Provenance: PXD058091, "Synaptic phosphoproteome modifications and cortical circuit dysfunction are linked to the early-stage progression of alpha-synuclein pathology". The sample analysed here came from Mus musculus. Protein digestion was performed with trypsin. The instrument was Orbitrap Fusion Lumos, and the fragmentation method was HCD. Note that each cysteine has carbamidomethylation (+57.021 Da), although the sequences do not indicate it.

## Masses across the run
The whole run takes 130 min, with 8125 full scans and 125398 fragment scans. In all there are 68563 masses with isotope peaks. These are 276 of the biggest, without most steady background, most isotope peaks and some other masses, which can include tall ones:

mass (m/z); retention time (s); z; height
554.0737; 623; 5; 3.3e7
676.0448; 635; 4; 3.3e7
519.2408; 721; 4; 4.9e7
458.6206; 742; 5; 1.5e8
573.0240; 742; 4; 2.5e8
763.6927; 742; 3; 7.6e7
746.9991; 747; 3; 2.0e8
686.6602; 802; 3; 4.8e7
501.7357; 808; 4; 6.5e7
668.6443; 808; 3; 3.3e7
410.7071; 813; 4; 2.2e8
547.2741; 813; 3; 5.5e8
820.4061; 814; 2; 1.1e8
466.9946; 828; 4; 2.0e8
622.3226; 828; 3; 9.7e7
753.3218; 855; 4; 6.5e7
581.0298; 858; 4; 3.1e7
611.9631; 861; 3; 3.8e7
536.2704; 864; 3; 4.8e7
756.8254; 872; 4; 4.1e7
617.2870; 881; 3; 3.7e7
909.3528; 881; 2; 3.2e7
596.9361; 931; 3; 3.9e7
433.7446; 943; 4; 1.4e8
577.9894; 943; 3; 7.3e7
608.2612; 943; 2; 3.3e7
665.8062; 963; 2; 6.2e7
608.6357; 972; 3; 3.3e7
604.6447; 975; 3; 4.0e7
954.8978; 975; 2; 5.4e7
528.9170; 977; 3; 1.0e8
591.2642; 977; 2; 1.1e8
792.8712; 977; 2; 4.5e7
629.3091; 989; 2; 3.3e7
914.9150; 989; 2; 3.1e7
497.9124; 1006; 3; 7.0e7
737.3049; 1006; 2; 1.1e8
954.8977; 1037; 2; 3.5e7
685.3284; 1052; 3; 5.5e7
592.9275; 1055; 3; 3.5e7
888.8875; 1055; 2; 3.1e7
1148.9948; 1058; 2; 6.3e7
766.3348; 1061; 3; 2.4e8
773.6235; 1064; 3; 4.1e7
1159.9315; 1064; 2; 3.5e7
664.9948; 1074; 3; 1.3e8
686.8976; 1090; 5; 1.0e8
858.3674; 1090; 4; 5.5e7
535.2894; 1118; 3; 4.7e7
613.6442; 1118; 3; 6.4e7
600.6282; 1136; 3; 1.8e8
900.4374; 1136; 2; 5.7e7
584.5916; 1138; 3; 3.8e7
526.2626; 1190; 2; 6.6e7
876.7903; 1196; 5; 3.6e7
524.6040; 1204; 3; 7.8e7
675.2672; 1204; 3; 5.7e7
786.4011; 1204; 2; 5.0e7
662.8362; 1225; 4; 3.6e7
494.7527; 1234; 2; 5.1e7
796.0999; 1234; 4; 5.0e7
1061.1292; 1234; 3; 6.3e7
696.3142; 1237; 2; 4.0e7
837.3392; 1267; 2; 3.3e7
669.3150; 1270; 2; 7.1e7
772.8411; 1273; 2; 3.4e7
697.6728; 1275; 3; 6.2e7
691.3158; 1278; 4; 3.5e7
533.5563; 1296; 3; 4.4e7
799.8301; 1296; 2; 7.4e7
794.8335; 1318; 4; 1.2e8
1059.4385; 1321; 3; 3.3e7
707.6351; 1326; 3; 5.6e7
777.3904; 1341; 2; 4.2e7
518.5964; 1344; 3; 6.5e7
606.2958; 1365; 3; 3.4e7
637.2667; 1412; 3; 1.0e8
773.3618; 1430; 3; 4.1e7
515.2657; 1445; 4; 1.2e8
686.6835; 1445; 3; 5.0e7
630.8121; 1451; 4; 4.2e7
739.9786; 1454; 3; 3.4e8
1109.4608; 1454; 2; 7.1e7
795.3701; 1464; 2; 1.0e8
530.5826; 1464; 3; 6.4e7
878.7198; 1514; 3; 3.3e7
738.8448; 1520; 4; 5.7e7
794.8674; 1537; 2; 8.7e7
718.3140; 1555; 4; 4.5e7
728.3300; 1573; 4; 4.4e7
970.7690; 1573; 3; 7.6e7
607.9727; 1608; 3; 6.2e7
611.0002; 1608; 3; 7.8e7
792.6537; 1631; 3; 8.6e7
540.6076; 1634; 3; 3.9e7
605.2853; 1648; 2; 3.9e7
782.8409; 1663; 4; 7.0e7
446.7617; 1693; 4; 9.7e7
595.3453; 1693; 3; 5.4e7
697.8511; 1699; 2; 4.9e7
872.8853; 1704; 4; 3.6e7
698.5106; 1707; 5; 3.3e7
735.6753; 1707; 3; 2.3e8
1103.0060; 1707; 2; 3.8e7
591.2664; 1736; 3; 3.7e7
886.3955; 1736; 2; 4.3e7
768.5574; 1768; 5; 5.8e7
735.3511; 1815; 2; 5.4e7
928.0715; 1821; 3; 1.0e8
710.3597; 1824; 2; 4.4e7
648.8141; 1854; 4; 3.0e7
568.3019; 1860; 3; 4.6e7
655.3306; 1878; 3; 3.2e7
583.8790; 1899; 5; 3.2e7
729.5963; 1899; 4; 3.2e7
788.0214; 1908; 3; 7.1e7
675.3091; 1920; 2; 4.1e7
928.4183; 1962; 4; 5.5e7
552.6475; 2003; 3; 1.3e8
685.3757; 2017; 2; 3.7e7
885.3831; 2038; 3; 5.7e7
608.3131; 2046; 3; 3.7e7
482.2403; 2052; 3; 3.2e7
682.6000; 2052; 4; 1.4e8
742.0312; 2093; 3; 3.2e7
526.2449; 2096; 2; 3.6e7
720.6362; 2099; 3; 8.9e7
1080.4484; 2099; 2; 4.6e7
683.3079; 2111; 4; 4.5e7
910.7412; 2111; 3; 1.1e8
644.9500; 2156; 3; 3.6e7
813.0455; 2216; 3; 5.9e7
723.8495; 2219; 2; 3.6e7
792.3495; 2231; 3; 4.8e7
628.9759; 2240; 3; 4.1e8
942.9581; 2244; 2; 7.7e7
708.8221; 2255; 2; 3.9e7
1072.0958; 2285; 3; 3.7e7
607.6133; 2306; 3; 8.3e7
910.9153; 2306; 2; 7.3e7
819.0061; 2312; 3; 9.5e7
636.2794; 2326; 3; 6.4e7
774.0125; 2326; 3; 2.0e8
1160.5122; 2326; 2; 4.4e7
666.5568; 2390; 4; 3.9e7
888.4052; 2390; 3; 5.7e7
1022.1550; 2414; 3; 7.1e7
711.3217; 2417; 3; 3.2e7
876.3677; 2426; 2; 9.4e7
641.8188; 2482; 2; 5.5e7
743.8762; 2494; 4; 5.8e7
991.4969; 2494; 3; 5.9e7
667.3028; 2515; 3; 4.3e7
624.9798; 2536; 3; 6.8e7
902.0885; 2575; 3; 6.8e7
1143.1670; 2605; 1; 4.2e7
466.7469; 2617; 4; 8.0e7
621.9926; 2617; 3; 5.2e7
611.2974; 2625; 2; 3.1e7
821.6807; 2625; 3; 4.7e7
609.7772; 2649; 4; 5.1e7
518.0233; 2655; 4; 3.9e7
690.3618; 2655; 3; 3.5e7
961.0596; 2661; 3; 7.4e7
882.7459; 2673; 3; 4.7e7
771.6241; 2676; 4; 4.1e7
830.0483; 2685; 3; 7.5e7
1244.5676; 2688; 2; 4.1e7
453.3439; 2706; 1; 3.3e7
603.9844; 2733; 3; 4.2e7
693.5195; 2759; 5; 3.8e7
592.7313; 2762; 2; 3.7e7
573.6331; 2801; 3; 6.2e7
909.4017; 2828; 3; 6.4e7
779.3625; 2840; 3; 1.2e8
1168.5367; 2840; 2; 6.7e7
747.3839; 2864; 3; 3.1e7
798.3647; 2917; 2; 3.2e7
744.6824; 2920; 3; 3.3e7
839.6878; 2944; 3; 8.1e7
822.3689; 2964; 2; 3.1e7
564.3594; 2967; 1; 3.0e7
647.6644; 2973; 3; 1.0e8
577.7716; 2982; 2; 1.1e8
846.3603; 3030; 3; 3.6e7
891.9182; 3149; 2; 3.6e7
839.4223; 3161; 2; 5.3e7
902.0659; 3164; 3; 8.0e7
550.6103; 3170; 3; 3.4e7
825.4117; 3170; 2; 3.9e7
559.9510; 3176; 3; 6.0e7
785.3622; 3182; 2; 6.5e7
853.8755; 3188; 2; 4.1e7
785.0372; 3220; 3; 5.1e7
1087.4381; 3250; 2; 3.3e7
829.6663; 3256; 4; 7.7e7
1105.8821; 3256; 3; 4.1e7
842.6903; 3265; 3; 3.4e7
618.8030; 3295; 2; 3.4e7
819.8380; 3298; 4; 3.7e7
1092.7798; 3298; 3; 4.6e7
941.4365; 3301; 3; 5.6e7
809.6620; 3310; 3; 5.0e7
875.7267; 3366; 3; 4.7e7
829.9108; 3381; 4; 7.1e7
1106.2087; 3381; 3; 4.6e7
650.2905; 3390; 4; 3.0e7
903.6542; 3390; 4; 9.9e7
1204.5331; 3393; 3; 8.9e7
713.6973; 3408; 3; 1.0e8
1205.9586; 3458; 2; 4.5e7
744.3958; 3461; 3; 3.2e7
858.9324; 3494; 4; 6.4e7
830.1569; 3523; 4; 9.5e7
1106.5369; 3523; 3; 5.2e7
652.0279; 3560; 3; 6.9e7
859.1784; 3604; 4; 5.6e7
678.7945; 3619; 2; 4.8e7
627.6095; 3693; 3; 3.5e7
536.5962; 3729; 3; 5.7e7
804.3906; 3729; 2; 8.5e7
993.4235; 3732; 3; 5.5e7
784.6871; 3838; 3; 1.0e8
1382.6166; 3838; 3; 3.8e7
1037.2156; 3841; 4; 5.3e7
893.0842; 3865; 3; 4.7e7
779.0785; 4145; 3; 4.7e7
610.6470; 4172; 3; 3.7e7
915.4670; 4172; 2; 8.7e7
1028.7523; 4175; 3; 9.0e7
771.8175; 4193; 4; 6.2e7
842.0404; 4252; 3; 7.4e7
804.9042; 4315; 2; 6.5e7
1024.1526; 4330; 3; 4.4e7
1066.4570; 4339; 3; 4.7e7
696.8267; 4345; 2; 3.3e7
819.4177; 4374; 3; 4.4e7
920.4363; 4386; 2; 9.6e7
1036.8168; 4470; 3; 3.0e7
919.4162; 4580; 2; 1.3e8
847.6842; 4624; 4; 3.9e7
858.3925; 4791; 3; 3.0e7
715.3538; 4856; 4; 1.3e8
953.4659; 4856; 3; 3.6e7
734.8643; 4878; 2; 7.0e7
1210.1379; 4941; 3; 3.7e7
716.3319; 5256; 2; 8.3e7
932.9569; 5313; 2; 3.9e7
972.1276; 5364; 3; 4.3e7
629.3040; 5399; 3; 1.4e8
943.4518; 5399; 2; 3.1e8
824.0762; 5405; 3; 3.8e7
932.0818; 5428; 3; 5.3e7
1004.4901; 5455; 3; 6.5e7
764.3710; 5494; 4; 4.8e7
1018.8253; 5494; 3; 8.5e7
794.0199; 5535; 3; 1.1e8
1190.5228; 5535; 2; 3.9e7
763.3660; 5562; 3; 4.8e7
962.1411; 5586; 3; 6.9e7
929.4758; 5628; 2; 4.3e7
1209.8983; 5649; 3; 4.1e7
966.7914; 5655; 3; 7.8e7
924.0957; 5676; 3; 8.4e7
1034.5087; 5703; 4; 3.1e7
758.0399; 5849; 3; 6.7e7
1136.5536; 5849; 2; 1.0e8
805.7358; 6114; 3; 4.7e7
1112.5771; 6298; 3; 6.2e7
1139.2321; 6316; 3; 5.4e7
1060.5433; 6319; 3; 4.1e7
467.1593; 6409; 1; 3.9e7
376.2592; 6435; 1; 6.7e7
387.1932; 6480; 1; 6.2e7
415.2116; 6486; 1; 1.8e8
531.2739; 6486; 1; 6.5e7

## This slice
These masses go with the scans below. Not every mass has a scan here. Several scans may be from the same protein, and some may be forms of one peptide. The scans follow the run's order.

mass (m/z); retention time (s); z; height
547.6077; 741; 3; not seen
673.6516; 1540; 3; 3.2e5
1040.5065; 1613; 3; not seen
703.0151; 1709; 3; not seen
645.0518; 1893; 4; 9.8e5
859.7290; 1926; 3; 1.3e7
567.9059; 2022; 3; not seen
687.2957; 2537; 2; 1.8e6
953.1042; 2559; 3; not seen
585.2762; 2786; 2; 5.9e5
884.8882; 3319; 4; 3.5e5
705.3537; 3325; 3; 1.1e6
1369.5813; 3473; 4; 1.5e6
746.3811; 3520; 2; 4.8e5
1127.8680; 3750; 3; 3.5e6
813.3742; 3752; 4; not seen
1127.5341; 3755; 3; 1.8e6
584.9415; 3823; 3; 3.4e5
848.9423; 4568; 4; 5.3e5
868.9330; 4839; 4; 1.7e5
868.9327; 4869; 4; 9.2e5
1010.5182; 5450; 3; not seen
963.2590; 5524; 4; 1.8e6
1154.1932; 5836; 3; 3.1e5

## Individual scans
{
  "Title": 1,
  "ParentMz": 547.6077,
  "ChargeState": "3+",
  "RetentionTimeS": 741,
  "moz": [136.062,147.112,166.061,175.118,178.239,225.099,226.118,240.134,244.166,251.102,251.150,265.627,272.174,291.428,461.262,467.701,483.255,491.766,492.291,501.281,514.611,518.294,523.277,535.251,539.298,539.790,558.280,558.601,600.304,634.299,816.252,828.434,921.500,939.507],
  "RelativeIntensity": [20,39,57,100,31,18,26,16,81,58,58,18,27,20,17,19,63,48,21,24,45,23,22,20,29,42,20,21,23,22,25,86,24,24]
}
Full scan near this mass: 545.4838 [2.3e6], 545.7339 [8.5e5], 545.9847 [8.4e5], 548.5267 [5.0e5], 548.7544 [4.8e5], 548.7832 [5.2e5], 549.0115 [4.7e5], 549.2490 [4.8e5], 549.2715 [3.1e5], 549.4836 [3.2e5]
Fragment matches: 147.112 -> y1+ +K, 244.166 -> y2+ +P, 265.627 -> y5++ +DNG, 501.281 -> b4+, 251.150 -> b4++, 491.766 -> b9++, 483.255 -> b9-NH3++
Match: TRRSGSHLSEDNGPK
Match confidence: unlikely
Next best: -

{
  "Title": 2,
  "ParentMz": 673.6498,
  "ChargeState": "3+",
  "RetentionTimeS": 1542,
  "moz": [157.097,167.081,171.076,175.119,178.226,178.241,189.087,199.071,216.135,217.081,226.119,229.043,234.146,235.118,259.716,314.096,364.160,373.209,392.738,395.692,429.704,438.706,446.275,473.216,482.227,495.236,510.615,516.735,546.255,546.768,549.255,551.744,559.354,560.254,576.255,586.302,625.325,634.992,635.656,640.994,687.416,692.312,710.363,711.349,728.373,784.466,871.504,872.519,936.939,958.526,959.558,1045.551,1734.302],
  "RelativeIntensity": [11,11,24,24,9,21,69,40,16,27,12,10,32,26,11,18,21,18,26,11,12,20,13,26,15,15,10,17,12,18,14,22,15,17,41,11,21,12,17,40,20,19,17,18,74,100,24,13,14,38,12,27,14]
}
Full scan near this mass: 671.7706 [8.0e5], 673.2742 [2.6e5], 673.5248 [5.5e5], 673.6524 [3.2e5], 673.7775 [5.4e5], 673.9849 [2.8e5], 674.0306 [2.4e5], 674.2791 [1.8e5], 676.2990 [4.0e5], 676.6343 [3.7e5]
Fragment matches: 175.119 -> y1+ +R, 446.275 -> y4+ +TLG, 559.354 -> y5+ +L, 687.416 -> y7+ +GA, 784.466 -> y8+ +P, 392.738 -> y8++, 871.504 -> y9+ +S, 958.526 -> y10+ +S, 1045.551 -> y11+ +S, 167.081 -> b2-H3PO4+, 438.706 -> b9-H3PO4++, 482.227 -> b10-H3PO4++, 640.994 -> precursor-H3PO4+++, 226.119 -> int(PGA)
Match: S[+79.9663]PGRGSHSQSSSPGALTLGR
Match confidence: probable
Next best: -

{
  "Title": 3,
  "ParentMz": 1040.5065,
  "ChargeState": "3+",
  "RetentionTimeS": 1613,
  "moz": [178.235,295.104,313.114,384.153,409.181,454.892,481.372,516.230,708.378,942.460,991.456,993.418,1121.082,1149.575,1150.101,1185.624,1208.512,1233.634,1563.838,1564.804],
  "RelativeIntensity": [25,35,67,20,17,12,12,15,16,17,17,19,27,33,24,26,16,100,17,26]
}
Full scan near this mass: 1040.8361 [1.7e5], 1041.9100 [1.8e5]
Fragment matches: 708.378 -> y7+, 1121.082 -> y22++, 1149.575 -> y23++ +G, 1233.634 -> y25++ +PA
Match: QTS[+79.9663]QQPAGPPAQQRPPPQGGPPQPGPGPQR at M+1
Match confidence: possible
Next best: QT[+79.9663]SQQPAGPPAQQRPPPQGGPPQPGPGPQR at M+1 (unlikely)

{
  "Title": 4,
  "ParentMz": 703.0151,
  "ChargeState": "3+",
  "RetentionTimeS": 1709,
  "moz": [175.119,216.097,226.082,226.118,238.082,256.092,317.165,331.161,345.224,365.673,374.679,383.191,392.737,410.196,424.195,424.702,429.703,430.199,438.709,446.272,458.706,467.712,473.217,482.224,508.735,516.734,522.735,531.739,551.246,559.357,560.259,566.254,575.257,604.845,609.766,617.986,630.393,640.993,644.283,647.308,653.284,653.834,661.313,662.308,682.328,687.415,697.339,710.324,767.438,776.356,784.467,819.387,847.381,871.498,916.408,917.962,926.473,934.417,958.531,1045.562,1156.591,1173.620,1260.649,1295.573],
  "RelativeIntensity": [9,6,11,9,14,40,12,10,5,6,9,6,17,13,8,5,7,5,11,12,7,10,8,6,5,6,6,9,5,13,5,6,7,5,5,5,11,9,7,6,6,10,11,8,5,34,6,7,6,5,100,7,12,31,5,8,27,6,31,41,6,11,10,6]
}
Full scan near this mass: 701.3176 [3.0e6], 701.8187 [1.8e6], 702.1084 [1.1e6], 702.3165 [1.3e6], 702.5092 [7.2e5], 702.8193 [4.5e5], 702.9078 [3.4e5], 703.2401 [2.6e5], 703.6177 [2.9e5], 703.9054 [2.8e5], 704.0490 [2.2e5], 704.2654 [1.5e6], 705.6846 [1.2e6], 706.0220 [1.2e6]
Relative to scan 2, this peptide measures about 88.10 Da heavier. Shared peaks include scan 2's y4+, y5+, y7+, y8+, y8++, y9+, y10+ and y11+.
Fragment matches: 175.119 -> y1+ +R, 345.224 -> y3+ +LG, 446.272 -> y4+ +T, 559.357 -> y5+ +L, 630.393 -> y6+ +A, 687.415 -> y7+ +G, 784.467 -> y8+ +P, 392.737 -> y8++, 871.498 -> y9+ +S, 958.531 -> y10+ +S, 1045.562 -> y11+ +S, 1173.620 -> y12+ +Q, 1260.649 -> y13+ +S, 926.473 -> y19++, 617.986 -> y19+++, 640.993 -> y20+++ +S[-18.0106], 256.092 -> b3+ +DAS[-18.0106], 710.324 -> b8+, 847.381 -> b9+ +H, 424.195 -> b9++, 934.417 -> b10+ +S, 467.712 -> b10++, 531.739 -> b11++ +Q, 575.257 -> b12++ +S, 767.438 -> y8-NH3+, 1156.591 -> y12-NH3+, 917.962 -> y19-NH3++, 238.082 -> b3-H2O+, 916.408 -> b10-H2O+, 458.706 -> b10-H2O++, 522.735 -> b11-H2O++, 566.254 -> b12-H2O++, 609.766 -> b13-H2O++, 653.284 -> b14-H2O++, 682.328 -> a8+, 819.387 -> a9+, 697.339 -> precursor-NH3+++, 216.097 -> int(SQ), 226.118 -> int(PGA)
Match: DAS[-18.0106]PGRGSHSQSSSPGALTLGR
Match confidence: likely
Next best: D[-18.0106]ASPGRGSHSQSSSPGALTLGR (unlikely)

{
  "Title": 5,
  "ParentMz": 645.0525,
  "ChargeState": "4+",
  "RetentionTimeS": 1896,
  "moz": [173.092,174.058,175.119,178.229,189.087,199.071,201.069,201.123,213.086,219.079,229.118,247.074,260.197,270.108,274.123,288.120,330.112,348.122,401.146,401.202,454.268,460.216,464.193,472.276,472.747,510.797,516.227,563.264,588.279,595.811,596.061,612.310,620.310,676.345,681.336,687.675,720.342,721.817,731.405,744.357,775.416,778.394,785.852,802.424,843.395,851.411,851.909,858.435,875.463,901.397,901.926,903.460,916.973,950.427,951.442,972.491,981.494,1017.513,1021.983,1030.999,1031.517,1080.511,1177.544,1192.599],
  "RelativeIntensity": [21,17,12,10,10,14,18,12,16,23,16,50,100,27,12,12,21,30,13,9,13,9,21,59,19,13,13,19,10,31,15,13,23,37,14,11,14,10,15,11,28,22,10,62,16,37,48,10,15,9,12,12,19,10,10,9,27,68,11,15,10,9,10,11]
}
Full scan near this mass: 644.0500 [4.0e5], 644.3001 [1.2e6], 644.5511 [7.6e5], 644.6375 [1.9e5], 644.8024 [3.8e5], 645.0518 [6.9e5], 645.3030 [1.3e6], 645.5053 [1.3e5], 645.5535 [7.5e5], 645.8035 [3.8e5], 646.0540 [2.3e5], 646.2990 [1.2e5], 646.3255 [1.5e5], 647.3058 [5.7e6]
Fragment matches: 260.197 -> y2+ +LK, 472.276 -> y4+ +PD, 510.797 -> y9++, 851.411 -> y14++, 720.342 -> y18+++, 247.074 -> b2+ +MD, 348.122 -> b3+ +T, 454.268 -> y4-H2O+, 802.424 -> y14-H3PO4++, 916.973 -> y16-H3PO4++, 981.494 -> y17-H3PO4++, 330.112 -> b3-H2O+, 401.146 -> b4-H2O+, 219.079 -> a2+, 270.108 -> int(DTA-H2O), 288.120 -> int(DTA), 401.202 -> int(TAVE), 851.909 -> y14++ isotope
Match: MDTAVETQPTCRS[+79.9663]PSHKVPDLK
Match confidence: likely
Next best: MDTAVETQPT[+79.9663]CRSPSHKVPDLK (unlikely); MDTAVETQPTCRSPS[+79.9663]HKVPDLK (unlikely)

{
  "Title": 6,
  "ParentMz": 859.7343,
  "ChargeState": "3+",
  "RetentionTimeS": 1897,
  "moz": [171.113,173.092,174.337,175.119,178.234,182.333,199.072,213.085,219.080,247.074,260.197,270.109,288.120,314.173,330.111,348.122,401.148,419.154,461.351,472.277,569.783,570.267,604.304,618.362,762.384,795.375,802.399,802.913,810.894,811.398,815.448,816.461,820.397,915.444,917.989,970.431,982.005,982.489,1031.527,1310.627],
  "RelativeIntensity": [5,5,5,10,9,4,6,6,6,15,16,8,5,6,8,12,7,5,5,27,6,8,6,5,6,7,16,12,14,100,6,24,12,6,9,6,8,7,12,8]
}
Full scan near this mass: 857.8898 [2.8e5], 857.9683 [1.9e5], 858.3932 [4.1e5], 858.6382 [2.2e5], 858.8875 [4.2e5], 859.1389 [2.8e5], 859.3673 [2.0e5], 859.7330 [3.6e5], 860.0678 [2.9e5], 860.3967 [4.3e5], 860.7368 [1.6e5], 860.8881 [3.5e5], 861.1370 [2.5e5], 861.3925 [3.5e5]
Fragment matches: 260.197 -> y2+ +LK, 472.277 -> y4+ +PD, 915.444 -> y15++, 247.074 -> b2+ +MD, 348.122 -> b3+ +T, 419.154 -> b4+ +A, 330.111 -> b3-H2O+, 401.148 -> b4-H2O+, 219.080 -> a2+, 270.109 -> int(DTA-H2O), 288.120 -> int(DTA)
Match: MDTAVETQPTCRS[+79.9663]PSHKVPDLK
Match confidence: possible
Next best: MDTAVETQPTCRSPS[+79.9663]HKVPDLK (unlikely); MDTAVETQPT[+79.9663]CRSPSHKVPDLK (unlikely)

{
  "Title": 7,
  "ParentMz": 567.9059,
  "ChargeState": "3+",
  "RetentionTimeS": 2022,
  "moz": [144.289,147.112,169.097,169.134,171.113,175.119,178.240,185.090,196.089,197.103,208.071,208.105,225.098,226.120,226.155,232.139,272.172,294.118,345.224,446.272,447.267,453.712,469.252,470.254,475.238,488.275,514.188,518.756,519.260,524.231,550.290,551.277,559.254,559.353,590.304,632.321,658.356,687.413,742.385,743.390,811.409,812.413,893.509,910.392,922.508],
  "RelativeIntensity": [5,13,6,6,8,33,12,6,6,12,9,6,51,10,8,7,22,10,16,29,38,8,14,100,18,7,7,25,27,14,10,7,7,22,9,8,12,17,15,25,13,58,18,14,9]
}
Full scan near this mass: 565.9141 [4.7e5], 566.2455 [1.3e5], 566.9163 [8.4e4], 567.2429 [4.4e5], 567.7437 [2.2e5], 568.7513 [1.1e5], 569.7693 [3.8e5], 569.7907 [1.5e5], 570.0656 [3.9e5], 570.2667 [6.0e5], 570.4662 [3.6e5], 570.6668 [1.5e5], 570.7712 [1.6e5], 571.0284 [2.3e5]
Fragment matches: 175.119 -> y1+ +R, 232.139 -> y2+ +G, 345.224 -> y3+ +L, 446.272 -> y4+ +T, 559.353 -> y5+ +L, 687.413 -> y7+ +GA
Match: GSHS[+79.9663]QSSS[+79.9663]PGALTLGR
Match confidence: unlikely
Next best: GSHSQSS[+79.9663]S[+79.9663]PGALTLGR (unlikely); GS[+79.9663]HSQSSS[+79.9663]PGALTLGR (unlikely); GSHSQS[+79.9663]SS[+79.9663]PGALTLGR (unlikely)

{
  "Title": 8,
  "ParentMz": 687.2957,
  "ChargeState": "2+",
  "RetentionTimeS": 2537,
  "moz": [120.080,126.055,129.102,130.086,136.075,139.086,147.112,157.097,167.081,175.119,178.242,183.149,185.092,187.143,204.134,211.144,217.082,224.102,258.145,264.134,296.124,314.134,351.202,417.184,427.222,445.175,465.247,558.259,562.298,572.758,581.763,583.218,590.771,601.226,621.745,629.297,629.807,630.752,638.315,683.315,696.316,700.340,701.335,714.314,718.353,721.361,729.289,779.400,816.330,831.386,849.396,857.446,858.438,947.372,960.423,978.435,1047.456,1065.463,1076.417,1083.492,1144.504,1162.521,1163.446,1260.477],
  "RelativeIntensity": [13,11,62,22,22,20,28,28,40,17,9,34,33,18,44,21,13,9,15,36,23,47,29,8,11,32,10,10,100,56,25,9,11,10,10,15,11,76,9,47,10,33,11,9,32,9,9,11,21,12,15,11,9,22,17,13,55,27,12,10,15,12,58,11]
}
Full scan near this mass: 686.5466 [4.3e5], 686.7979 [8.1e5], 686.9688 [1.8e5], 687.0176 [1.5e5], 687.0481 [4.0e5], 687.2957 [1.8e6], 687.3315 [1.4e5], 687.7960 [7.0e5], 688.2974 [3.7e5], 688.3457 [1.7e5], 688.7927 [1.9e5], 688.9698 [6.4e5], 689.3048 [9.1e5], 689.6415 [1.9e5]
Fragment matches: 147.112 -> y1+ +K, 204.134 -> y2+ +G, 351.202 -> y3+ +F, 465.247 -> y4+ +N, 562.298 -> y5+ +P, 729.289 -> y6+ +S[+79.9663], 816.330 -> y7+ +S, 947.372 -> y8+ +M, 1076.417 -> y9+ +E, 1163.446 -> y10+ +S, 1260.477 -> y11+ +P, 630.752 -> y11++, 211.144 -> b2+ +IP, 427.222 -> b4+ +SE, 558.259 -> b5+ +M, 129.102 -> y1-H2O+, 130.086 -> y1-NH3+, 718.353 -> y7-H3PO4+, 849.396 -> y8-H3PO4+, 978.435 -> y9-H3PO4+, 1065.463 -> y10-H3PO4+, 1162.521 -> y11-H3PO4+, 581.763 -> y11-H3PO4++, 621.745 -> y11-H2O++, 714.314 -> b7-H3PO4+, 183.149 -> a2+, 638.315 -> precursor-H3PO4++, 157.097 -> int(PS-CO), 167.081 -> int(PS-H2O), 185.092 -> int(PS), 217.082 -> int(SE), 296.124 -> int(PSE-H2O), 314.134 -> int(PSE), 445.175 -> int(PSEM), 120.080 -> imm F
Match: IPSEMSS[+79.9663]PNFGK
Match confidence: probable
Next best: IPSEMS[+79.9663]SPNFGK (unlikely)

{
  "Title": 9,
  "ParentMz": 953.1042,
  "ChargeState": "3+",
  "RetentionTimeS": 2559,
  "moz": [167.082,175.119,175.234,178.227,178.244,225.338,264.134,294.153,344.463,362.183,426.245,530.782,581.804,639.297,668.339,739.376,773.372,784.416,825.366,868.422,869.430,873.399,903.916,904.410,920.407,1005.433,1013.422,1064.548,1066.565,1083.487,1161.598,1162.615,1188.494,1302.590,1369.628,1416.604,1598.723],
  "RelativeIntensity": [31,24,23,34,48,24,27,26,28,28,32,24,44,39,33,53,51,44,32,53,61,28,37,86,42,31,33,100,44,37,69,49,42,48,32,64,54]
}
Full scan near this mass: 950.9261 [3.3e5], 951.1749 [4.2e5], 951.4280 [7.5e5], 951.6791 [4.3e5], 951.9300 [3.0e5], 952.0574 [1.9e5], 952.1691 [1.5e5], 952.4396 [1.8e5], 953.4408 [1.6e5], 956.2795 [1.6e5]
Fragment matches: 175.119 -> y1+ +R, 426.245 -> y4+ +PPG, 668.339 -> y7+ +GQG, 739.376 -> y8+ +A, 868.422 -> y9+ +E, 1064.548 -> y11+ +PV, 1161.598 -> y12+ +P, 362.183 -> b3-H2O+, 1083.487 -> b9-H2O+, 869.430 -> y9+ isotope
Match: ELHYGREESGEQLS[+79.9663]PPVEAGQGPPGR at M+1
Match confidence: probable
Next best: -

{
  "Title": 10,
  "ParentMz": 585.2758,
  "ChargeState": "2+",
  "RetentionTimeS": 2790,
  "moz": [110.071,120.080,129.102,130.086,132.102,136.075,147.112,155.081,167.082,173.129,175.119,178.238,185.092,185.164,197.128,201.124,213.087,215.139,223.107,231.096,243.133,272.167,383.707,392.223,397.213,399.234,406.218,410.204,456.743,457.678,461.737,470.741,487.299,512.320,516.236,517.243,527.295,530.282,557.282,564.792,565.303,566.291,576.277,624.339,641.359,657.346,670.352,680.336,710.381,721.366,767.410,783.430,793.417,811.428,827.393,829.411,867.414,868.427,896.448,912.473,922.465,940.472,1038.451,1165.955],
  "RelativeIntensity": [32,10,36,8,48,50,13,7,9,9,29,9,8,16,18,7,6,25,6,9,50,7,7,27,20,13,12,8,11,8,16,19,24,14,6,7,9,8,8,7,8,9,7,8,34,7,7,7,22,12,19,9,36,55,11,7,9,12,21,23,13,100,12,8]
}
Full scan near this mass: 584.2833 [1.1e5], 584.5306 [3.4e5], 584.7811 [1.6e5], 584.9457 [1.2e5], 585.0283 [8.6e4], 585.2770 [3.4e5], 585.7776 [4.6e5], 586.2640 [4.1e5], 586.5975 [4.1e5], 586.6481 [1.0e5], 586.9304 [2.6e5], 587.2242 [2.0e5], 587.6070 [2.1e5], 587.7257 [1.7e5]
Fragment matches: 132.102 -> y1+ +I, 243.133 -> b2+ +LE, 399.234 -> b3+ +R, 512.320 -> b4+ +I, 641.359 -> b5+ +E, 1038.451 -> b8+ +S[+79.9663]TE, 624.339 -> b5-NH3+, 710.381 -> b6-H3PO4+, 811.428 -> b7-H3PO4+, 406.218 -> b7-H3PO4++, 940.472 -> b8-H3PO4+, 470.741 -> b8-H3PO4++, 215.139 -> a2+
Match: LERIES[+79.9663]TEI
Match confidence: likely
Next best: LERIEST[+79.9663]EI (unlikely)

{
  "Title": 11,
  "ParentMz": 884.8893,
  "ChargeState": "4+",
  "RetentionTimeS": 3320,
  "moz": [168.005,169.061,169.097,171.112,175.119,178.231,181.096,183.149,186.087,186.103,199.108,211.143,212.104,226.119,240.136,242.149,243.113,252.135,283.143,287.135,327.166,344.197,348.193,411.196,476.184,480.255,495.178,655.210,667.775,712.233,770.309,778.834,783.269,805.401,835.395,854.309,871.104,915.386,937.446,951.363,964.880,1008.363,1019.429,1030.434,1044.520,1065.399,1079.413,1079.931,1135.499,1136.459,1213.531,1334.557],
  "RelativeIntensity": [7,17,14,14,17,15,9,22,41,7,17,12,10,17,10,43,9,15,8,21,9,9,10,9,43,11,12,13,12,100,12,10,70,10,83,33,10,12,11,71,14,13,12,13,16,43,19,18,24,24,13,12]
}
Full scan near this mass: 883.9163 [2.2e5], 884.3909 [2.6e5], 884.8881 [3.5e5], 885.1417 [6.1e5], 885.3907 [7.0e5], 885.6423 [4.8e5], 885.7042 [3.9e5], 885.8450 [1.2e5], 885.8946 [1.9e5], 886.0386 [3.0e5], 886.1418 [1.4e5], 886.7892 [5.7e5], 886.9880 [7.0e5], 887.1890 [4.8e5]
Fragment matches: 175.119 -> y1+ +R, 495.178 -> y3+ +CC, 655.210 -> y4+ +C, 712.233 -> y5+ +G, 783.269 -> y6+ +A, 854.309 -> y7+ +A, 951.363 -> y8+ +P, 476.184 -> y8++, 1008.363 -> y9+ +G, 1065.399 -> y10+ +G, 1136.459 -> y11+ +A, 1334.557 -> y13+ +PT, 667.775 -> y13++, 242.149 -> b2+ +LQ, 169.097 -> int(PA), 171.112 -> int(LG), 181.096 -> int(TP-H2O), 186.087 -> int(GQ), 199.108 -> int(TP), 212.104 -> int(GGP), 226.119 -> int(GPA), 240.136 -> int(PAA), 287.135 -> int(GQT), 327.166 -> int(PTAG)
Match: LQLGTS[+79.9663]QEGQGQTGSHGELLTPTAGGPAAGCCCR
Match confidence: unlikely
Next best: LQLGTSQEGQGQTGSHGELLT[+79.9663]PTAGGPAAGCCCR (unlikely); LQLGTSQEGQGQTGS[+79.9663]HGELLTPTAGGPAAGCCCR (unlikely); LQLGT[+79.9663]SQEGQGQTGSHGELLTPTAGGPAAGCCCR (unlikely)

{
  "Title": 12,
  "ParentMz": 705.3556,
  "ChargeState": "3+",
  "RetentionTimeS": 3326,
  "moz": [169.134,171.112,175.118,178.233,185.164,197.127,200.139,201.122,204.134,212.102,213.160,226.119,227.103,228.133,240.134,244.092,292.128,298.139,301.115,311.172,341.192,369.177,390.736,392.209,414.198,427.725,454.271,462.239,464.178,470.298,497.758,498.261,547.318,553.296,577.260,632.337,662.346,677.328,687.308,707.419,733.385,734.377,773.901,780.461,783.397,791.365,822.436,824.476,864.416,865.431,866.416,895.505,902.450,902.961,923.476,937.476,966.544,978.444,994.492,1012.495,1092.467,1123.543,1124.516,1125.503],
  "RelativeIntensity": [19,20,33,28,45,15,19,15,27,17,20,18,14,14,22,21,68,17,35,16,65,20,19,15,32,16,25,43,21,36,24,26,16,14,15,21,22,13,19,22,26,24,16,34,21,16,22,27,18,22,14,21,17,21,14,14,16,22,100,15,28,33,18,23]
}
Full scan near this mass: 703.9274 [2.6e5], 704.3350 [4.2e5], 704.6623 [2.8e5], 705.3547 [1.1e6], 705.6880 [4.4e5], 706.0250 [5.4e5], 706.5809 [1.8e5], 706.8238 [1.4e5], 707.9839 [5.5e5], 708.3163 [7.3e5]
Fragment matches: 204.134 -> y2+ +GK, 341.192 -> y3+ +H, 454.271 -> y4+ +I, 1092.467 -> y10+, 213.160 -> b2+ +VL, 470.298 -> b4+ +KE, 780.461 -> b7+ +PVN, 390.736 -> b7++, 707.419 -> y7-H3PO4+, 822.436 -> y8-H3PO4+, 937.476 -> y9-H3PO4+, 994.492 -> y10-H3PO4+, 497.758 -> y10-H3PO4++, 1123.543 -> y11-H3PO4+, 773.901 -> y15-H3PO4++, 902.450 -> y17-H3PO4++, 185.164 -> a2+, 311.172 -> int(PVN), 414.198 -> int(NLEG), 553.296 -> int(PVNLE), 498.261 -> y10-H3PO4++ isotope
Match: VLKEPVNLEGDDAS[+79.9663]LIHGK
Match confidence: confident
Next best: -

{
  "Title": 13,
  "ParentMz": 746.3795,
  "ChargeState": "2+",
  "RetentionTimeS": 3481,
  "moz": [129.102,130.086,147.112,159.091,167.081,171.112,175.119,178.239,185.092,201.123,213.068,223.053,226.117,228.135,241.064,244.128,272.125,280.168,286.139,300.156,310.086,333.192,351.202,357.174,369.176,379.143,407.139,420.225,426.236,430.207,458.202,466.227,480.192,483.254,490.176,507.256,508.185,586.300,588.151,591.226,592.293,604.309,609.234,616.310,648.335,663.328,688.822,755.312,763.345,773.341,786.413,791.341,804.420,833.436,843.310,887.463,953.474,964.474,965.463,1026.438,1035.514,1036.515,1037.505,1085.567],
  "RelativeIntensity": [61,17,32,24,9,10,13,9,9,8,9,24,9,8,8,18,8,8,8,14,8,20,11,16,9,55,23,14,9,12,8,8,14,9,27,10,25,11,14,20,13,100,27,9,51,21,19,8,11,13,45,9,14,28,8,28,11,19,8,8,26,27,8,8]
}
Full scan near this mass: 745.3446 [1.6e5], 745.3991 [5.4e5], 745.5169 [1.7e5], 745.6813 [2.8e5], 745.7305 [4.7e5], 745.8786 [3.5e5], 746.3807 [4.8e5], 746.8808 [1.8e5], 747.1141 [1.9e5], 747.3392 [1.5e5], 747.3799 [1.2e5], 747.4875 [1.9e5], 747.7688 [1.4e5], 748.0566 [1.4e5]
Fragment matches: 147.112 -> y1+ +K, 592.293 -> y6+, 663.328 -> y7+ +A, 833.436 -> y9+ +GI, 964.474 -> y10+ +M, 1035.514 -> y11+ +A, 300.156 -> b3+ +ADI, 357.174 -> b4+ +G, 129.102 -> y1-H2O+, 130.086 -> y1-NH3+, 1036.515 -> y11+ isotope
Match: ADIGVAMGIAGSDVSK at M+1
Match confidence: probable
Next best: -

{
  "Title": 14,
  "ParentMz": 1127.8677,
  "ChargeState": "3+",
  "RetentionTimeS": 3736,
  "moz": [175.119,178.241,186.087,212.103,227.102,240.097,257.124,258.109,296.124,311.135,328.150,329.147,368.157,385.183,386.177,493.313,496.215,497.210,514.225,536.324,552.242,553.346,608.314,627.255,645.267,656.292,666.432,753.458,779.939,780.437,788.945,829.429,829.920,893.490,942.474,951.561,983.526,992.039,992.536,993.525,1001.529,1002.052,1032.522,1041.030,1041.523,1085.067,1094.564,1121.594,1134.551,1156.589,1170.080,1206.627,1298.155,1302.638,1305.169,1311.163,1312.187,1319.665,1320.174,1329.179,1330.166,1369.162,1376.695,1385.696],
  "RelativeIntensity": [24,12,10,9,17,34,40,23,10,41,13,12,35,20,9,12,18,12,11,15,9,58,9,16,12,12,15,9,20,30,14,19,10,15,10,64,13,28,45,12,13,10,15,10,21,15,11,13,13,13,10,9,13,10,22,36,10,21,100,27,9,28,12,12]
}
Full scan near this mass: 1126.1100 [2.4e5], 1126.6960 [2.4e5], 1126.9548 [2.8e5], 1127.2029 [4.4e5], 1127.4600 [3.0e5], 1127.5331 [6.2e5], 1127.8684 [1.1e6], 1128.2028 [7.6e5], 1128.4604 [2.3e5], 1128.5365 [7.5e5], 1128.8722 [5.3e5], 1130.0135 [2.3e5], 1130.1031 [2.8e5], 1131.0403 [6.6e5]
Fragment matches: 175.119 -> y1+ +R, 553.346 -> y5+, 666.432 -> y6+ +L, 753.458 -> y7+ +S, 951.561 -> y9+ +PT, 1041.030 -> y19++, 258.109 -> b2+ +EQ, 329.147 -> b3+ +A, 514.225 -> b5+ +GQ, 645.267 -> b6+ +M, 536.324 -> y5-NH3+, 779.939 -> y15-H3PO4++, 992.039 -> y19-H3PO4++, 1032.522 -> y19-NH3++, 1085.067 -> y21-H3PO4++, 1206.627 -> y24-H3PO4++, 1319.665 -> y26-H3PO4++, 240.097 -> b2-H2O+, 311.135 -> b3-H2O+, 368.157 -> b4-H2O+, 496.215 -> b5-H2O+, 627.255 -> b6-H2O+, 186.087 -> int(GQ), 227.102 -> int(PE), 257.124 -> int(QAG), 328.150 -> int(PET), 385.183 -> int(QAGQ), 780.437 -> y15-H3PO4++ isotope, 992.536 -> y19-H3PO4++ isotope, 1041.523 -> y19++ isotope, 1320.174 -> y26-H3PO4++ isotope
Match: EQAGQMPETAAGEPTPEPPRTSS[+79.9663]PTSLPPLAR at M+1
Match confidence: possible
Next best: EQAGQMPETAAGEPT[+79.9663]PEPPRTSSPTSLPPLAR at M+1 (unlikely); EQAGQMPETAAGEPTPEPPRTS[+79.9663]SPTSLPPLAR at M+1 (unlikely); EQAGQMPETAAGEPTPEPPRT[+79.9663]SSPTSLPPLAR at M+1 (unlikely)

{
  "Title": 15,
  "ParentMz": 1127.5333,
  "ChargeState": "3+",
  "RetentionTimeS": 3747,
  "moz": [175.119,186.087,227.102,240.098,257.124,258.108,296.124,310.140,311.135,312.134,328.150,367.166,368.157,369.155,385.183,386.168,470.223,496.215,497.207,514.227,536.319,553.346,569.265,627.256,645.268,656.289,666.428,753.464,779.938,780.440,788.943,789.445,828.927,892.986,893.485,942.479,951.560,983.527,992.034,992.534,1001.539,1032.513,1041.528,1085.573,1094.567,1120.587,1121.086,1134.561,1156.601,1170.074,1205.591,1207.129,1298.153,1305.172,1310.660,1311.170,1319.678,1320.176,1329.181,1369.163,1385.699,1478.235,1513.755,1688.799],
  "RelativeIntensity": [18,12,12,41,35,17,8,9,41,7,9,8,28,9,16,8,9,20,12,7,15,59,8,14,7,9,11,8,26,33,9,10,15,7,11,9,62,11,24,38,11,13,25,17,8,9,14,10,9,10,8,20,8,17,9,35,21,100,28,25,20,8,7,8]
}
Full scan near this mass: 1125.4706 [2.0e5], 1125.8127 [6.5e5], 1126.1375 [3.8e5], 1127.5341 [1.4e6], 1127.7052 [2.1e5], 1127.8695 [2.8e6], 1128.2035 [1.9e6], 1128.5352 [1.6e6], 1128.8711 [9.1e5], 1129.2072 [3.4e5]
Fragment matches: 175.119 -> y1+ +R, 553.346 -> y5+, 666.428 -> y6+ +L, 753.464 -> y7+ +S, 951.560 -> y9+ +PT, 1205.591 -> y11+ +SS[+79.9663], 828.927 -> y15++, 258.108 -> b2+ +EQ, 386.168 -> b4+ +AG, 514.227 -> b5+ +Q, 645.268 -> b6+ +M, 536.319 -> y5-NH3+, 779.938 -> y15-H3PO4++, 892.986 -> y17-H3PO4++, 992.034 -> y19-H3PO4++, 1032.513 -> y19-NH3++, 1120.587 -> y22-H3PO4++, 1319.678 -> y26-H3PO4++, 240.098 -> b2-H2O+, 311.135 -> b3-H2O+, 368.157 -> b4-H2O+, 496.215 -> b5-H2O+, 627.256 -> b6-H2O+, 186.087 -> int(GQ), 227.102 -> int(PE), 257.124 -> int(QAG), 310.140 -> int(PET-H2O), 328.150 -> int(PET), 385.183 -> int(QAGQ), 470.223 -> int(PETAA), 780.440 -> y15-H3PO4++ isotope, 893.485 -> y17-H3PO4++ isotope, 992.534 -> y19-H3PO4++ isotope, 1121.086 -> y22-H3PO4++ isotope
Match: EQAGQMPETAAGEPTPEPPRTSS[+79.9663]PTSLPPLAR
Match confidence: likely
Next best: EQAGQMPETAAGEPTPEPPRTS[+79.9663]SPTSLPPLAR (unlikely)

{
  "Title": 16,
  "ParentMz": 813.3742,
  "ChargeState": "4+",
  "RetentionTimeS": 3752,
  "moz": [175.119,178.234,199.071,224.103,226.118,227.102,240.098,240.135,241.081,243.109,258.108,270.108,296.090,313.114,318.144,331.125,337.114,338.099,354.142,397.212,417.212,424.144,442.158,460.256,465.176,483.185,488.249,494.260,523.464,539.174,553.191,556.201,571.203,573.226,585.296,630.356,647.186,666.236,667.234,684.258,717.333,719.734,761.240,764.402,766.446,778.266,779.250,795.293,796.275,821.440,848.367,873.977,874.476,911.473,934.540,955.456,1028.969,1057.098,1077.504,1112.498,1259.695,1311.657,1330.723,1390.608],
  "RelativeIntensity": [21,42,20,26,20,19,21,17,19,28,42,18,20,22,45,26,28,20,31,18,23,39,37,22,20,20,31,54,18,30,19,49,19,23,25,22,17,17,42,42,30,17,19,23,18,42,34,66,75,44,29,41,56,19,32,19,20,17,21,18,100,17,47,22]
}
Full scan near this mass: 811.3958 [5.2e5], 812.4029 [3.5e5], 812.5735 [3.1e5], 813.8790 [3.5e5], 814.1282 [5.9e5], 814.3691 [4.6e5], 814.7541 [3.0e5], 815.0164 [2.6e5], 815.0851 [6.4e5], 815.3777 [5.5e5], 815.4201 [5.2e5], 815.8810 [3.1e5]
Fragment matches: 397.212 -> y3+ +YSK, 494.260 -> y4+ +P, 821.440 -> y7+ +AQK, 934.540 -> y8+ +L, 1259.695 -> y11+ +PEV, 630.356 -> y11++, 1330.723 -> y12+ +A, 873.977 -> y16++, 874.476 -> y16++ isotope
Match: M[+15.9949]EDPGS[+79.9663]VLSTACGTPGYVAPEVLAQKPYSK at M+2
Match confidence: unlikely
Next best: M[+15.9949]EDPGSVLSTACGT[+79.9663]PGYVAPEVLAQKPYSK at M+2 (unlikely); M[+15.9949]EDPGSVLS[+79.9663]TACGTPGYVAPEVLAQKPYSK at M+2 (unlikely)

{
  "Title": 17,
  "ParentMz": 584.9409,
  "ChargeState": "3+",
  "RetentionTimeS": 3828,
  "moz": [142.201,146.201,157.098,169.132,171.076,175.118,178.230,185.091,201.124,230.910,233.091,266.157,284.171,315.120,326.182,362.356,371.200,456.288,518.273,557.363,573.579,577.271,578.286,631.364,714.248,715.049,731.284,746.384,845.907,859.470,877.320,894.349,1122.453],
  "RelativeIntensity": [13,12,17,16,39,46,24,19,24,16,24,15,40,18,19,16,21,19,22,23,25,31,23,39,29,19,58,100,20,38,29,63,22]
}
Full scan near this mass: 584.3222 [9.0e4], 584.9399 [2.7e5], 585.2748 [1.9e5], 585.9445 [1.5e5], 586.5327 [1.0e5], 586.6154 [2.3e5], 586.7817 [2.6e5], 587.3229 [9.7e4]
Fragment matches: 284.171 -> y2+ +HK, 371.200 -> y3+ +S, 518.273 -> y4+ +F, 631.364 -> y5+ +L, 746.384 -> y6+ +D, 859.470 -> y7+ +L, 731.284 -> b6+, 894.349 -> b7+ +Y, 1122.453 -> b9+ +LD, 171.076 -> b3-H2O++, 877.320 -> b7-NH3+
Match: KDDEENYLDLFSHK
Match confidence: confident
Next best: -

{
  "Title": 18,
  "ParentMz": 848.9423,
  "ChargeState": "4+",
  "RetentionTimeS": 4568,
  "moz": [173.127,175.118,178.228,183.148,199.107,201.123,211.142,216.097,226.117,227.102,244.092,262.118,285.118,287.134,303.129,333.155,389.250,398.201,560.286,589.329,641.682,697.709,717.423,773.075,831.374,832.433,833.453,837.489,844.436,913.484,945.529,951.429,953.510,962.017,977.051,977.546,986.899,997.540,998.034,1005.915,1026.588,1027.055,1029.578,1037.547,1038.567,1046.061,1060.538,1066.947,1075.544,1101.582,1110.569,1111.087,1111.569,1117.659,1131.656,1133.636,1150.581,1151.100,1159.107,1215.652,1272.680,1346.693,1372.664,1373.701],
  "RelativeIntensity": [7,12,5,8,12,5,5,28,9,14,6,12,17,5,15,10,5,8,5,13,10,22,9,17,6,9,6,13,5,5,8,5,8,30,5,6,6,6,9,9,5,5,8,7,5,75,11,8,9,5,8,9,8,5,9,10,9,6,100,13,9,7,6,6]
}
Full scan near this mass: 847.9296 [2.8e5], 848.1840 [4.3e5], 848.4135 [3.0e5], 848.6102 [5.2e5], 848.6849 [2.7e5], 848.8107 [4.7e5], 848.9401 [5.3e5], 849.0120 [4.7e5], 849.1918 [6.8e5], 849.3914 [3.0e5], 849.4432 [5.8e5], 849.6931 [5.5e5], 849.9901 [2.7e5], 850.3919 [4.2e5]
Fragment matches: 175.118 -> y1+ +R, 389.250 -> y3+ +TI, 589.329 -> y5+ +AE, 717.423 -> y6+ +K, 945.529 -> y8+ +EV, 913.484 -> y16++, 962.017 -> y17++ +P, 641.682 -> y17+++, 997.540 -> y18++ +A, 1046.061 -> y19++ +P, 697.709 -> y19+++, 1159.107 -> y21++ +PE, 773.075 -> y21+++, 1215.652 -> y22++ +L, 1272.680 -> y23++ +N, 216.097 -> b2+ +SQ, 303.129 -> b3+ +S, 953.510 -> y17-NH3++, 1037.547 -> y19-NH3++, 1101.582 -> y20-H2O++, 285.118 -> b3-H2O+, 398.201 -> b4-H2O+, 844.436 -> precursor-H2O++++, 173.127 -> int(SL-CO), 183.148 -> int(LP-CO), 199.107 -> int(PE-CO), 201.123 -> int(SL), 211.142 -> int(LP), 227.102 -> int(PE), 244.092 -> int(QD), 262.118 -> int(FN), 287.134 -> int(TNA), 333.155 -> int(NAF), 998.034 -> y18++ isotope
Match: SQSLTNAFNLPEPAPPRPSLSQDEVKAETIR
Match confidence: confident
Next best: -

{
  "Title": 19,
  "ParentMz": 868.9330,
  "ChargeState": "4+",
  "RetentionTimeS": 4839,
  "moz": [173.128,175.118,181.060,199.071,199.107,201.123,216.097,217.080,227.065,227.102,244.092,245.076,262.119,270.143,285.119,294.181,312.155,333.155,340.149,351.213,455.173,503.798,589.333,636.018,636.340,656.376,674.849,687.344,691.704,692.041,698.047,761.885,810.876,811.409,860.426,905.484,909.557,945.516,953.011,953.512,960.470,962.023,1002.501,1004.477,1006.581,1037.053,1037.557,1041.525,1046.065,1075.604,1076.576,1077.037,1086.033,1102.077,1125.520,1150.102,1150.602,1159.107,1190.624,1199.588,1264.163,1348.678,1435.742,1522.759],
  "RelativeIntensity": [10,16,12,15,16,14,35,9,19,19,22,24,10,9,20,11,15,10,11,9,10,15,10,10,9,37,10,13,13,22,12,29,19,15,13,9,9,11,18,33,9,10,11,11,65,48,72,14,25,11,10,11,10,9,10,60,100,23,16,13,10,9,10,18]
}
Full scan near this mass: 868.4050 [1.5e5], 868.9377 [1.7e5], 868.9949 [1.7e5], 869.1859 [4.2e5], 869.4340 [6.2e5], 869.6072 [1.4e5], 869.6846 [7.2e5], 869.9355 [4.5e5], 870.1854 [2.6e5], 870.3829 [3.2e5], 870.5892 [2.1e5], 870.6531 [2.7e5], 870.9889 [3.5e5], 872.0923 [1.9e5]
Fragment matches: 175.118 -> y1+ +R, 589.333 -> y5+, 1086.033 -> y19++, 216.097 -> b2+ +SQ, 953.011 -> y17-H3PO4++, 1037.053 -> y19-H3PO4++, 1077.037 -> y19-H2O++, 1150.102 -> y21-H3PO4++, 199.071 -> b2-NH3+, 285.119 -> b3-H2O+, 333.155 -> int(NAF), 351.213 -> int(PPR), 953.512 -> y17-H3PO4++ isotope, 1037.557 -> y19-H3PO4++ isotope, 1150.602 -> y21-H3PO4++ isotope
Match: SQSLTNAFNLPEPAPPRPSLS[+79.9663]QDEVKAETIR
Match confidence: unlikely
Next best: SQSLTNAFNLPEPAPPRPS[+79.9663]LSQDEVKAETIR (unlikely); SQS[+79.9663]LTNAFNLPEPAPPRPSLSQDEVKAETIR (unlikely)

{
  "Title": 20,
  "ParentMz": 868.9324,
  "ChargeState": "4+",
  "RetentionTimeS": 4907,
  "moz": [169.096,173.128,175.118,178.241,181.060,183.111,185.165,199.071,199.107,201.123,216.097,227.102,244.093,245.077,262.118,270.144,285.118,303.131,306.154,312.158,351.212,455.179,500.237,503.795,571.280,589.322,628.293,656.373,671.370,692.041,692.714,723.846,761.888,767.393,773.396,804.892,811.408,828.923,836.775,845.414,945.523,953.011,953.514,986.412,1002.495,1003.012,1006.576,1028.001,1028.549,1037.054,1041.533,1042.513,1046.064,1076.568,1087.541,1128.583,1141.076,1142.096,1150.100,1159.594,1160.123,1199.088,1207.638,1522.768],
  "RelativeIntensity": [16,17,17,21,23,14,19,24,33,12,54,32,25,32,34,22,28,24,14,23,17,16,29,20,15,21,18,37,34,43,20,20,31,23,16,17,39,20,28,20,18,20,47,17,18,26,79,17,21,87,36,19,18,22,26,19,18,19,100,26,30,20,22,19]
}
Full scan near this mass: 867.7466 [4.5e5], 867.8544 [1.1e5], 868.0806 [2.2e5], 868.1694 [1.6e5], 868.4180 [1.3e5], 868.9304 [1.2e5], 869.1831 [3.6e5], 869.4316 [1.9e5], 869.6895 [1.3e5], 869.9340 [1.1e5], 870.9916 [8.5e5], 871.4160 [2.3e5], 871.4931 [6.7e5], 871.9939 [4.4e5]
Compared with scan 18, the neutral mass is about 79.96 Da heavier. The peaks in common include scan 18's b2+, b3+, y1+, y5+ and y8+. Moved by the same mass, divided by the ion's charge: that scan's y21++ to 1199.088.
Fragment matches: 175.118 -> y1+ +R, 589.322 -> y5+, 945.523 -> y8+ +EVK, 767.393 -> y20+++, 1199.088 -> y21++ +P, 216.097 -> b2+ +SQ, 303.131 -> b3+ +S, 1003.012 -> b19++, 953.011 -> y17-H3PO4++, 1037.054 -> y19-H3PO4++, 1150.100 -> y21-H3PO4++, 199.071 -> b2-NH3+, 285.118 -> b3-H2O+, 500.237 -> b5-NH3+, 351.212 -> int(PPR)
Match: SQSLTNAFNLPEPAPPRPSLS[+79.9663]QDEVKAETIR
Match confidence: possible
Next best: SQSLTNAFNLPEPAPPRPS[+79.9663]LSQDEVKAETIR (unlikely)

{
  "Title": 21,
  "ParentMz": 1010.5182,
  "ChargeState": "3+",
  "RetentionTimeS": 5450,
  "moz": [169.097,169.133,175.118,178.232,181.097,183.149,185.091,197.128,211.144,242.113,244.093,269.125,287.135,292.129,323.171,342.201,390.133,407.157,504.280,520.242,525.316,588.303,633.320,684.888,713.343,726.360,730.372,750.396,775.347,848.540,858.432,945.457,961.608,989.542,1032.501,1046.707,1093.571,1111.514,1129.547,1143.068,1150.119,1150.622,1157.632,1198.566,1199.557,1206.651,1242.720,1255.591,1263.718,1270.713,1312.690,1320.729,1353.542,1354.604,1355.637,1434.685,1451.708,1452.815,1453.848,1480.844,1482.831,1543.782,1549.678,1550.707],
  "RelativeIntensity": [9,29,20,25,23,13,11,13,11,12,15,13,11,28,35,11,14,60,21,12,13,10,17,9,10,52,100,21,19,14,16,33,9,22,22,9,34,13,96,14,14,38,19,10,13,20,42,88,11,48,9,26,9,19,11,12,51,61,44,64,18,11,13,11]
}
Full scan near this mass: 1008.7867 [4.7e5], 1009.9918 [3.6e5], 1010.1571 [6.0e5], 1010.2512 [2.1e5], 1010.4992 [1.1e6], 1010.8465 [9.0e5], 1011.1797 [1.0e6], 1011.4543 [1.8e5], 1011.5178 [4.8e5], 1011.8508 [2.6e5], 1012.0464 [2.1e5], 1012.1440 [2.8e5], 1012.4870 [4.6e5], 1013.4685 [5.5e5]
Fragment matches: 175.118 -> y1+ +R, 504.280 -> y4+ +SLE, 730.372 -> y6+ +PE, 858.432 -> y7+ +Q, 945.457 -> y8+ +S, 1032.501 -> y9+ +S, 1129.547 -> y10+ +P, 1549.678 -> y14+, 775.347 -> y14++, 292.129 -> b2+ +YQ, 407.157 -> b3+ +D, 520.242 -> b4+ +L, 633.320 -> b5+ +L, 989.542 -> b8+ +ISR, 1157.632 -> b10+ +PA, 1270.713 -> b11+ +L, 1480.844 -> b13+ +PL, 287.135 -> y2-NH3+, 713.343 -> y6-NH3+, 1198.566 -> y11-H3PO4+, 1255.591 -> y12-H3PO4+, 1451.708 -> y14-H3PO4+, 726.360 -> y14-H3PO4++, 1093.571 -> y21-H3PO4++, 1206.651 -> y23-H3PO4++, 1320.729 -> y25-H3PO4++, 390.133 -> b3-NH3+, 1150.119 -> b22-H3PO4++, 1242.720 -> a11+, 169.097 -> int(PA), 169.133 -> int(PV-CO), 183.149 -> int(LP-CO), 185.091 -> int(PS), 197.128 -> int(PV), 211.144 -> int(LP), 244.093 -> int(QD), 342.201 -> int(DLL)
Match: YQDLLISRPALPLPVGS[+79.9663]PSSQPESLER
Match confidence: confident
Next best: -

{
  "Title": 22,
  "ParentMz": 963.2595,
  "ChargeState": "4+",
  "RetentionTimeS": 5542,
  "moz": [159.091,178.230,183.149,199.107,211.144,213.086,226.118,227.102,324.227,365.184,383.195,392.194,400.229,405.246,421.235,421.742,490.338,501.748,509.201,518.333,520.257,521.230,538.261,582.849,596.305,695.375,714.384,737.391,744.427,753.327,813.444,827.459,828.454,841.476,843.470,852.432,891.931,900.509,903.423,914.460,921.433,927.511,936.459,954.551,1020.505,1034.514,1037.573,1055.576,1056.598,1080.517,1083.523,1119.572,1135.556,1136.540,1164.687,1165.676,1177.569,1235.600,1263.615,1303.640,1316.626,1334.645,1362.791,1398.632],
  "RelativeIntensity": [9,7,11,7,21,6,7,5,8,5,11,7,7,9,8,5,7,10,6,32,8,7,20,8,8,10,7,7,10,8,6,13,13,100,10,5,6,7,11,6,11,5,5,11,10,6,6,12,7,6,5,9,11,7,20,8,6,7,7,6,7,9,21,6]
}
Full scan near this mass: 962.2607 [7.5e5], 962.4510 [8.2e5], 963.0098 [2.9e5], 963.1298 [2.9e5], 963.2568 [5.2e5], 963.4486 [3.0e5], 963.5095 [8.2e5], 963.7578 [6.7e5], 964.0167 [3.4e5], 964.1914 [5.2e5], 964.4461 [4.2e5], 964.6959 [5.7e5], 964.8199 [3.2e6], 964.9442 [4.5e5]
Fragment matches: 744.427 -> y8+, 841.476 -> y9+ +P, 421.235 -> y9++, 954.551 -> y10+ +L, 1164.687 -> y12+ +PL, 582.849 -> y12++, 1362.791 -> y14+ +PT, 538.261 -> b6-H3PO4+, 1055.576 -> b11-H3PO4+, 1135.556 -> b11-H2O+, 1136.540 -> b11-NH3+, 324.227 -> int(PLL), 405.246 -> int(PPPL), 518.333 -> int(PPPLL)
Match: AS[+79.9663]PATQPPPLLPPSTPGPDATVVGSAPTPLLPPSATAAVK at M+1
Match confidence: unlikely
Next best: ASPAT[+79.9663]QPPPLLPPSTPGPDATVVGSAPTPLLPPSATAAVK at M+1 (unlikely)

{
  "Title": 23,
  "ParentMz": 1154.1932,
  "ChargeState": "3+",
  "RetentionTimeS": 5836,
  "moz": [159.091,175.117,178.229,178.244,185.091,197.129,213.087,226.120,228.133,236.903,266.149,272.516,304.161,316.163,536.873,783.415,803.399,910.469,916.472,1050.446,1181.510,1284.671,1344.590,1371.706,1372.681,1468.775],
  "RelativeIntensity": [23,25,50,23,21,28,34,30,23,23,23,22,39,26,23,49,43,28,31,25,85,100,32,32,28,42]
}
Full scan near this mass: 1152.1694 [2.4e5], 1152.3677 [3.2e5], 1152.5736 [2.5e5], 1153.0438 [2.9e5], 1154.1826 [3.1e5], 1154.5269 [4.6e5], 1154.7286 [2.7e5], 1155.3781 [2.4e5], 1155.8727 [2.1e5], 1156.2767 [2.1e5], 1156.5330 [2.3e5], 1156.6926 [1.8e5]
Fragment matches: 175.117 -> y1+ +R, 304.161 -> y2+ +E, 803.399 -> y6+, 916.472 -> y7+ +I, 1284.671 -> y11+, 1371.706 -> y12+ +S, 1468.775 -> y13+ +P, 783.415 -> y14++ +P, 228.133 -> int(GGL), 316.163 -> int(PFA)
Match: S[+79.9663]GHLGSGEGGN[+0.9840]GGLPFAACSPPSPSALIQELEER at M+1
Match confidence: unlikely
Next best: S[+79.9663]GHLGSGEGGNGGLPFAACSPPSPSALIQELEER at M+2 (unlikely); SGHLGS[+79.9663]GEGGNGGLPFAACSPPSPSALIQELEER at M+2 (unlikely); SGHLGSGEGGNGGLPFAACS[+79.9663]PPSPSALIQELEER at M+2 (unlikely)

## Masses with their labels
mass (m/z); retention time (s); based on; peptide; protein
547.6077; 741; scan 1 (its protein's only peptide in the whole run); TRRSGSHLSEDNGPK (only a guess); Dlgap4, if the peptide is right (rests on one peptide)
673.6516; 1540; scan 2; S[+79.9663]PGRGSHSQSSSPGALTLGR; Syn1
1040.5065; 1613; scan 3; QTS[+79.9663]QQPAGPPAQQRPPPQGGPPQPGPGPQR at M+1 (only a guess); Syn1, if the peptide is right
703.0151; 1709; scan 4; DAS[-18.0106]PGRGSHSQSSSPGALTLGR (site uncertain); Syn1
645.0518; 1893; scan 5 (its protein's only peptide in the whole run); MDTAVETQPTCRS[+79.9663]PSHKVPDLK (site uncertain); Chrna4 (rests on one peptide)
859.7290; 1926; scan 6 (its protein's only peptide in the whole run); MDTAVETQPTCRS[+79.9663]PSHKVPDLK (site uncertain); Chrna4 (rests on one peptide)
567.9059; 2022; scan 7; GSHS[+79.9663]QSSS[+79.9663]PGALTLGR (only a guess); Syn1, if the peptide is right
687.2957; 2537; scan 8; IPSEMSS[+79.9663]PNFGK (site uncertain); Slc6a15
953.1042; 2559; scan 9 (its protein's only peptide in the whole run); ELHYGREESGEQLS[+79.9663]PPVEAGQGPPGR at M+1; Zbtb16 (rests on one peptide)
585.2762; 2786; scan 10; LERIES[+79.9663]TEI (site uncertain); Lzts3
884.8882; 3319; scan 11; LQLGTS[+79.9663]QEGQGQTGSHGELLTPTAGGPAAGCCCR (only a guess); Camk1, if the peptide is right
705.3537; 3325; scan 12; VLKEPVNLEGDDAS[+79.9663]LIHGK; Slc6a15
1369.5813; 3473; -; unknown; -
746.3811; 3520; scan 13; ADIGVAMGIAGSDVSK at M+1; Atp1a3
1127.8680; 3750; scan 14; EQAGQMPETAAGEPTPEPPRTSS[+79.9663]PTSLPPLAR at M+1 (site uncertain); Eif4g3
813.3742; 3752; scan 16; M[+15.9949]EDPGS[+79.9663]VLSTACGTPGYVAPEVLAQKPYSK at M+2 (only a guess); Camk1, if the peptide is right
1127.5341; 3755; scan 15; EQAGQMPETAAGEPTPEPPRTSS[+79.9663]PTSLPPLAR (site uncertain); Eif4g3
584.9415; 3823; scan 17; KDDEENYLDLFSHK; Khdrbs1
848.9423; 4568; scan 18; SQSLTNAFNLPEPAPPRPSLSQDEVKAETIR; Syn1
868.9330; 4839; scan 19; SQSLTNAFNLPEPAPPRPSLS[+79.9663]QDEVKAETIR (only a guess); Syn1, if the peptide is right
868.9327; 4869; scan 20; SQSLTNAFNLPEPAPPRPSLS[+79.9663]QDEVKAETIR (site uncertain); Syn1
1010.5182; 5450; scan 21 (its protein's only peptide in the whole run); YQDLLISRPALPLPVGS[+79.9663]PSSQPESLER; Dph2 (rests on one peptide)
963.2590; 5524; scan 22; AS[+79.9663]PATQPPPLLPPSTPGPDATVVGSAPTPLLPPSATAAVK at M+1 (only a guess); Khdrbs1, if the peptide is right
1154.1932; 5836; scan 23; S[+79.9663]GHLGSGEGGN[+0.9840]GGLPFAACSPPSPSALIQELEER at M+1 (only a guess); Lzts3, if the peptide is right

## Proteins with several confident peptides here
- Scans 2, 4, 18 and 20: 3 peptides of Synapsin-1 (Syn1, O88935). These scans cover residues 425-446 and 664-694 of its 706 residues. Scans 3, 7 and 19 may belong here too.
- Scans 8 and 12: 2 peptides of Sodium-dependent neutral amino acid transporter B(0)AT2 (Slc6a15, Q8BG16). These scans cover residues 662-692 of its 729 residues.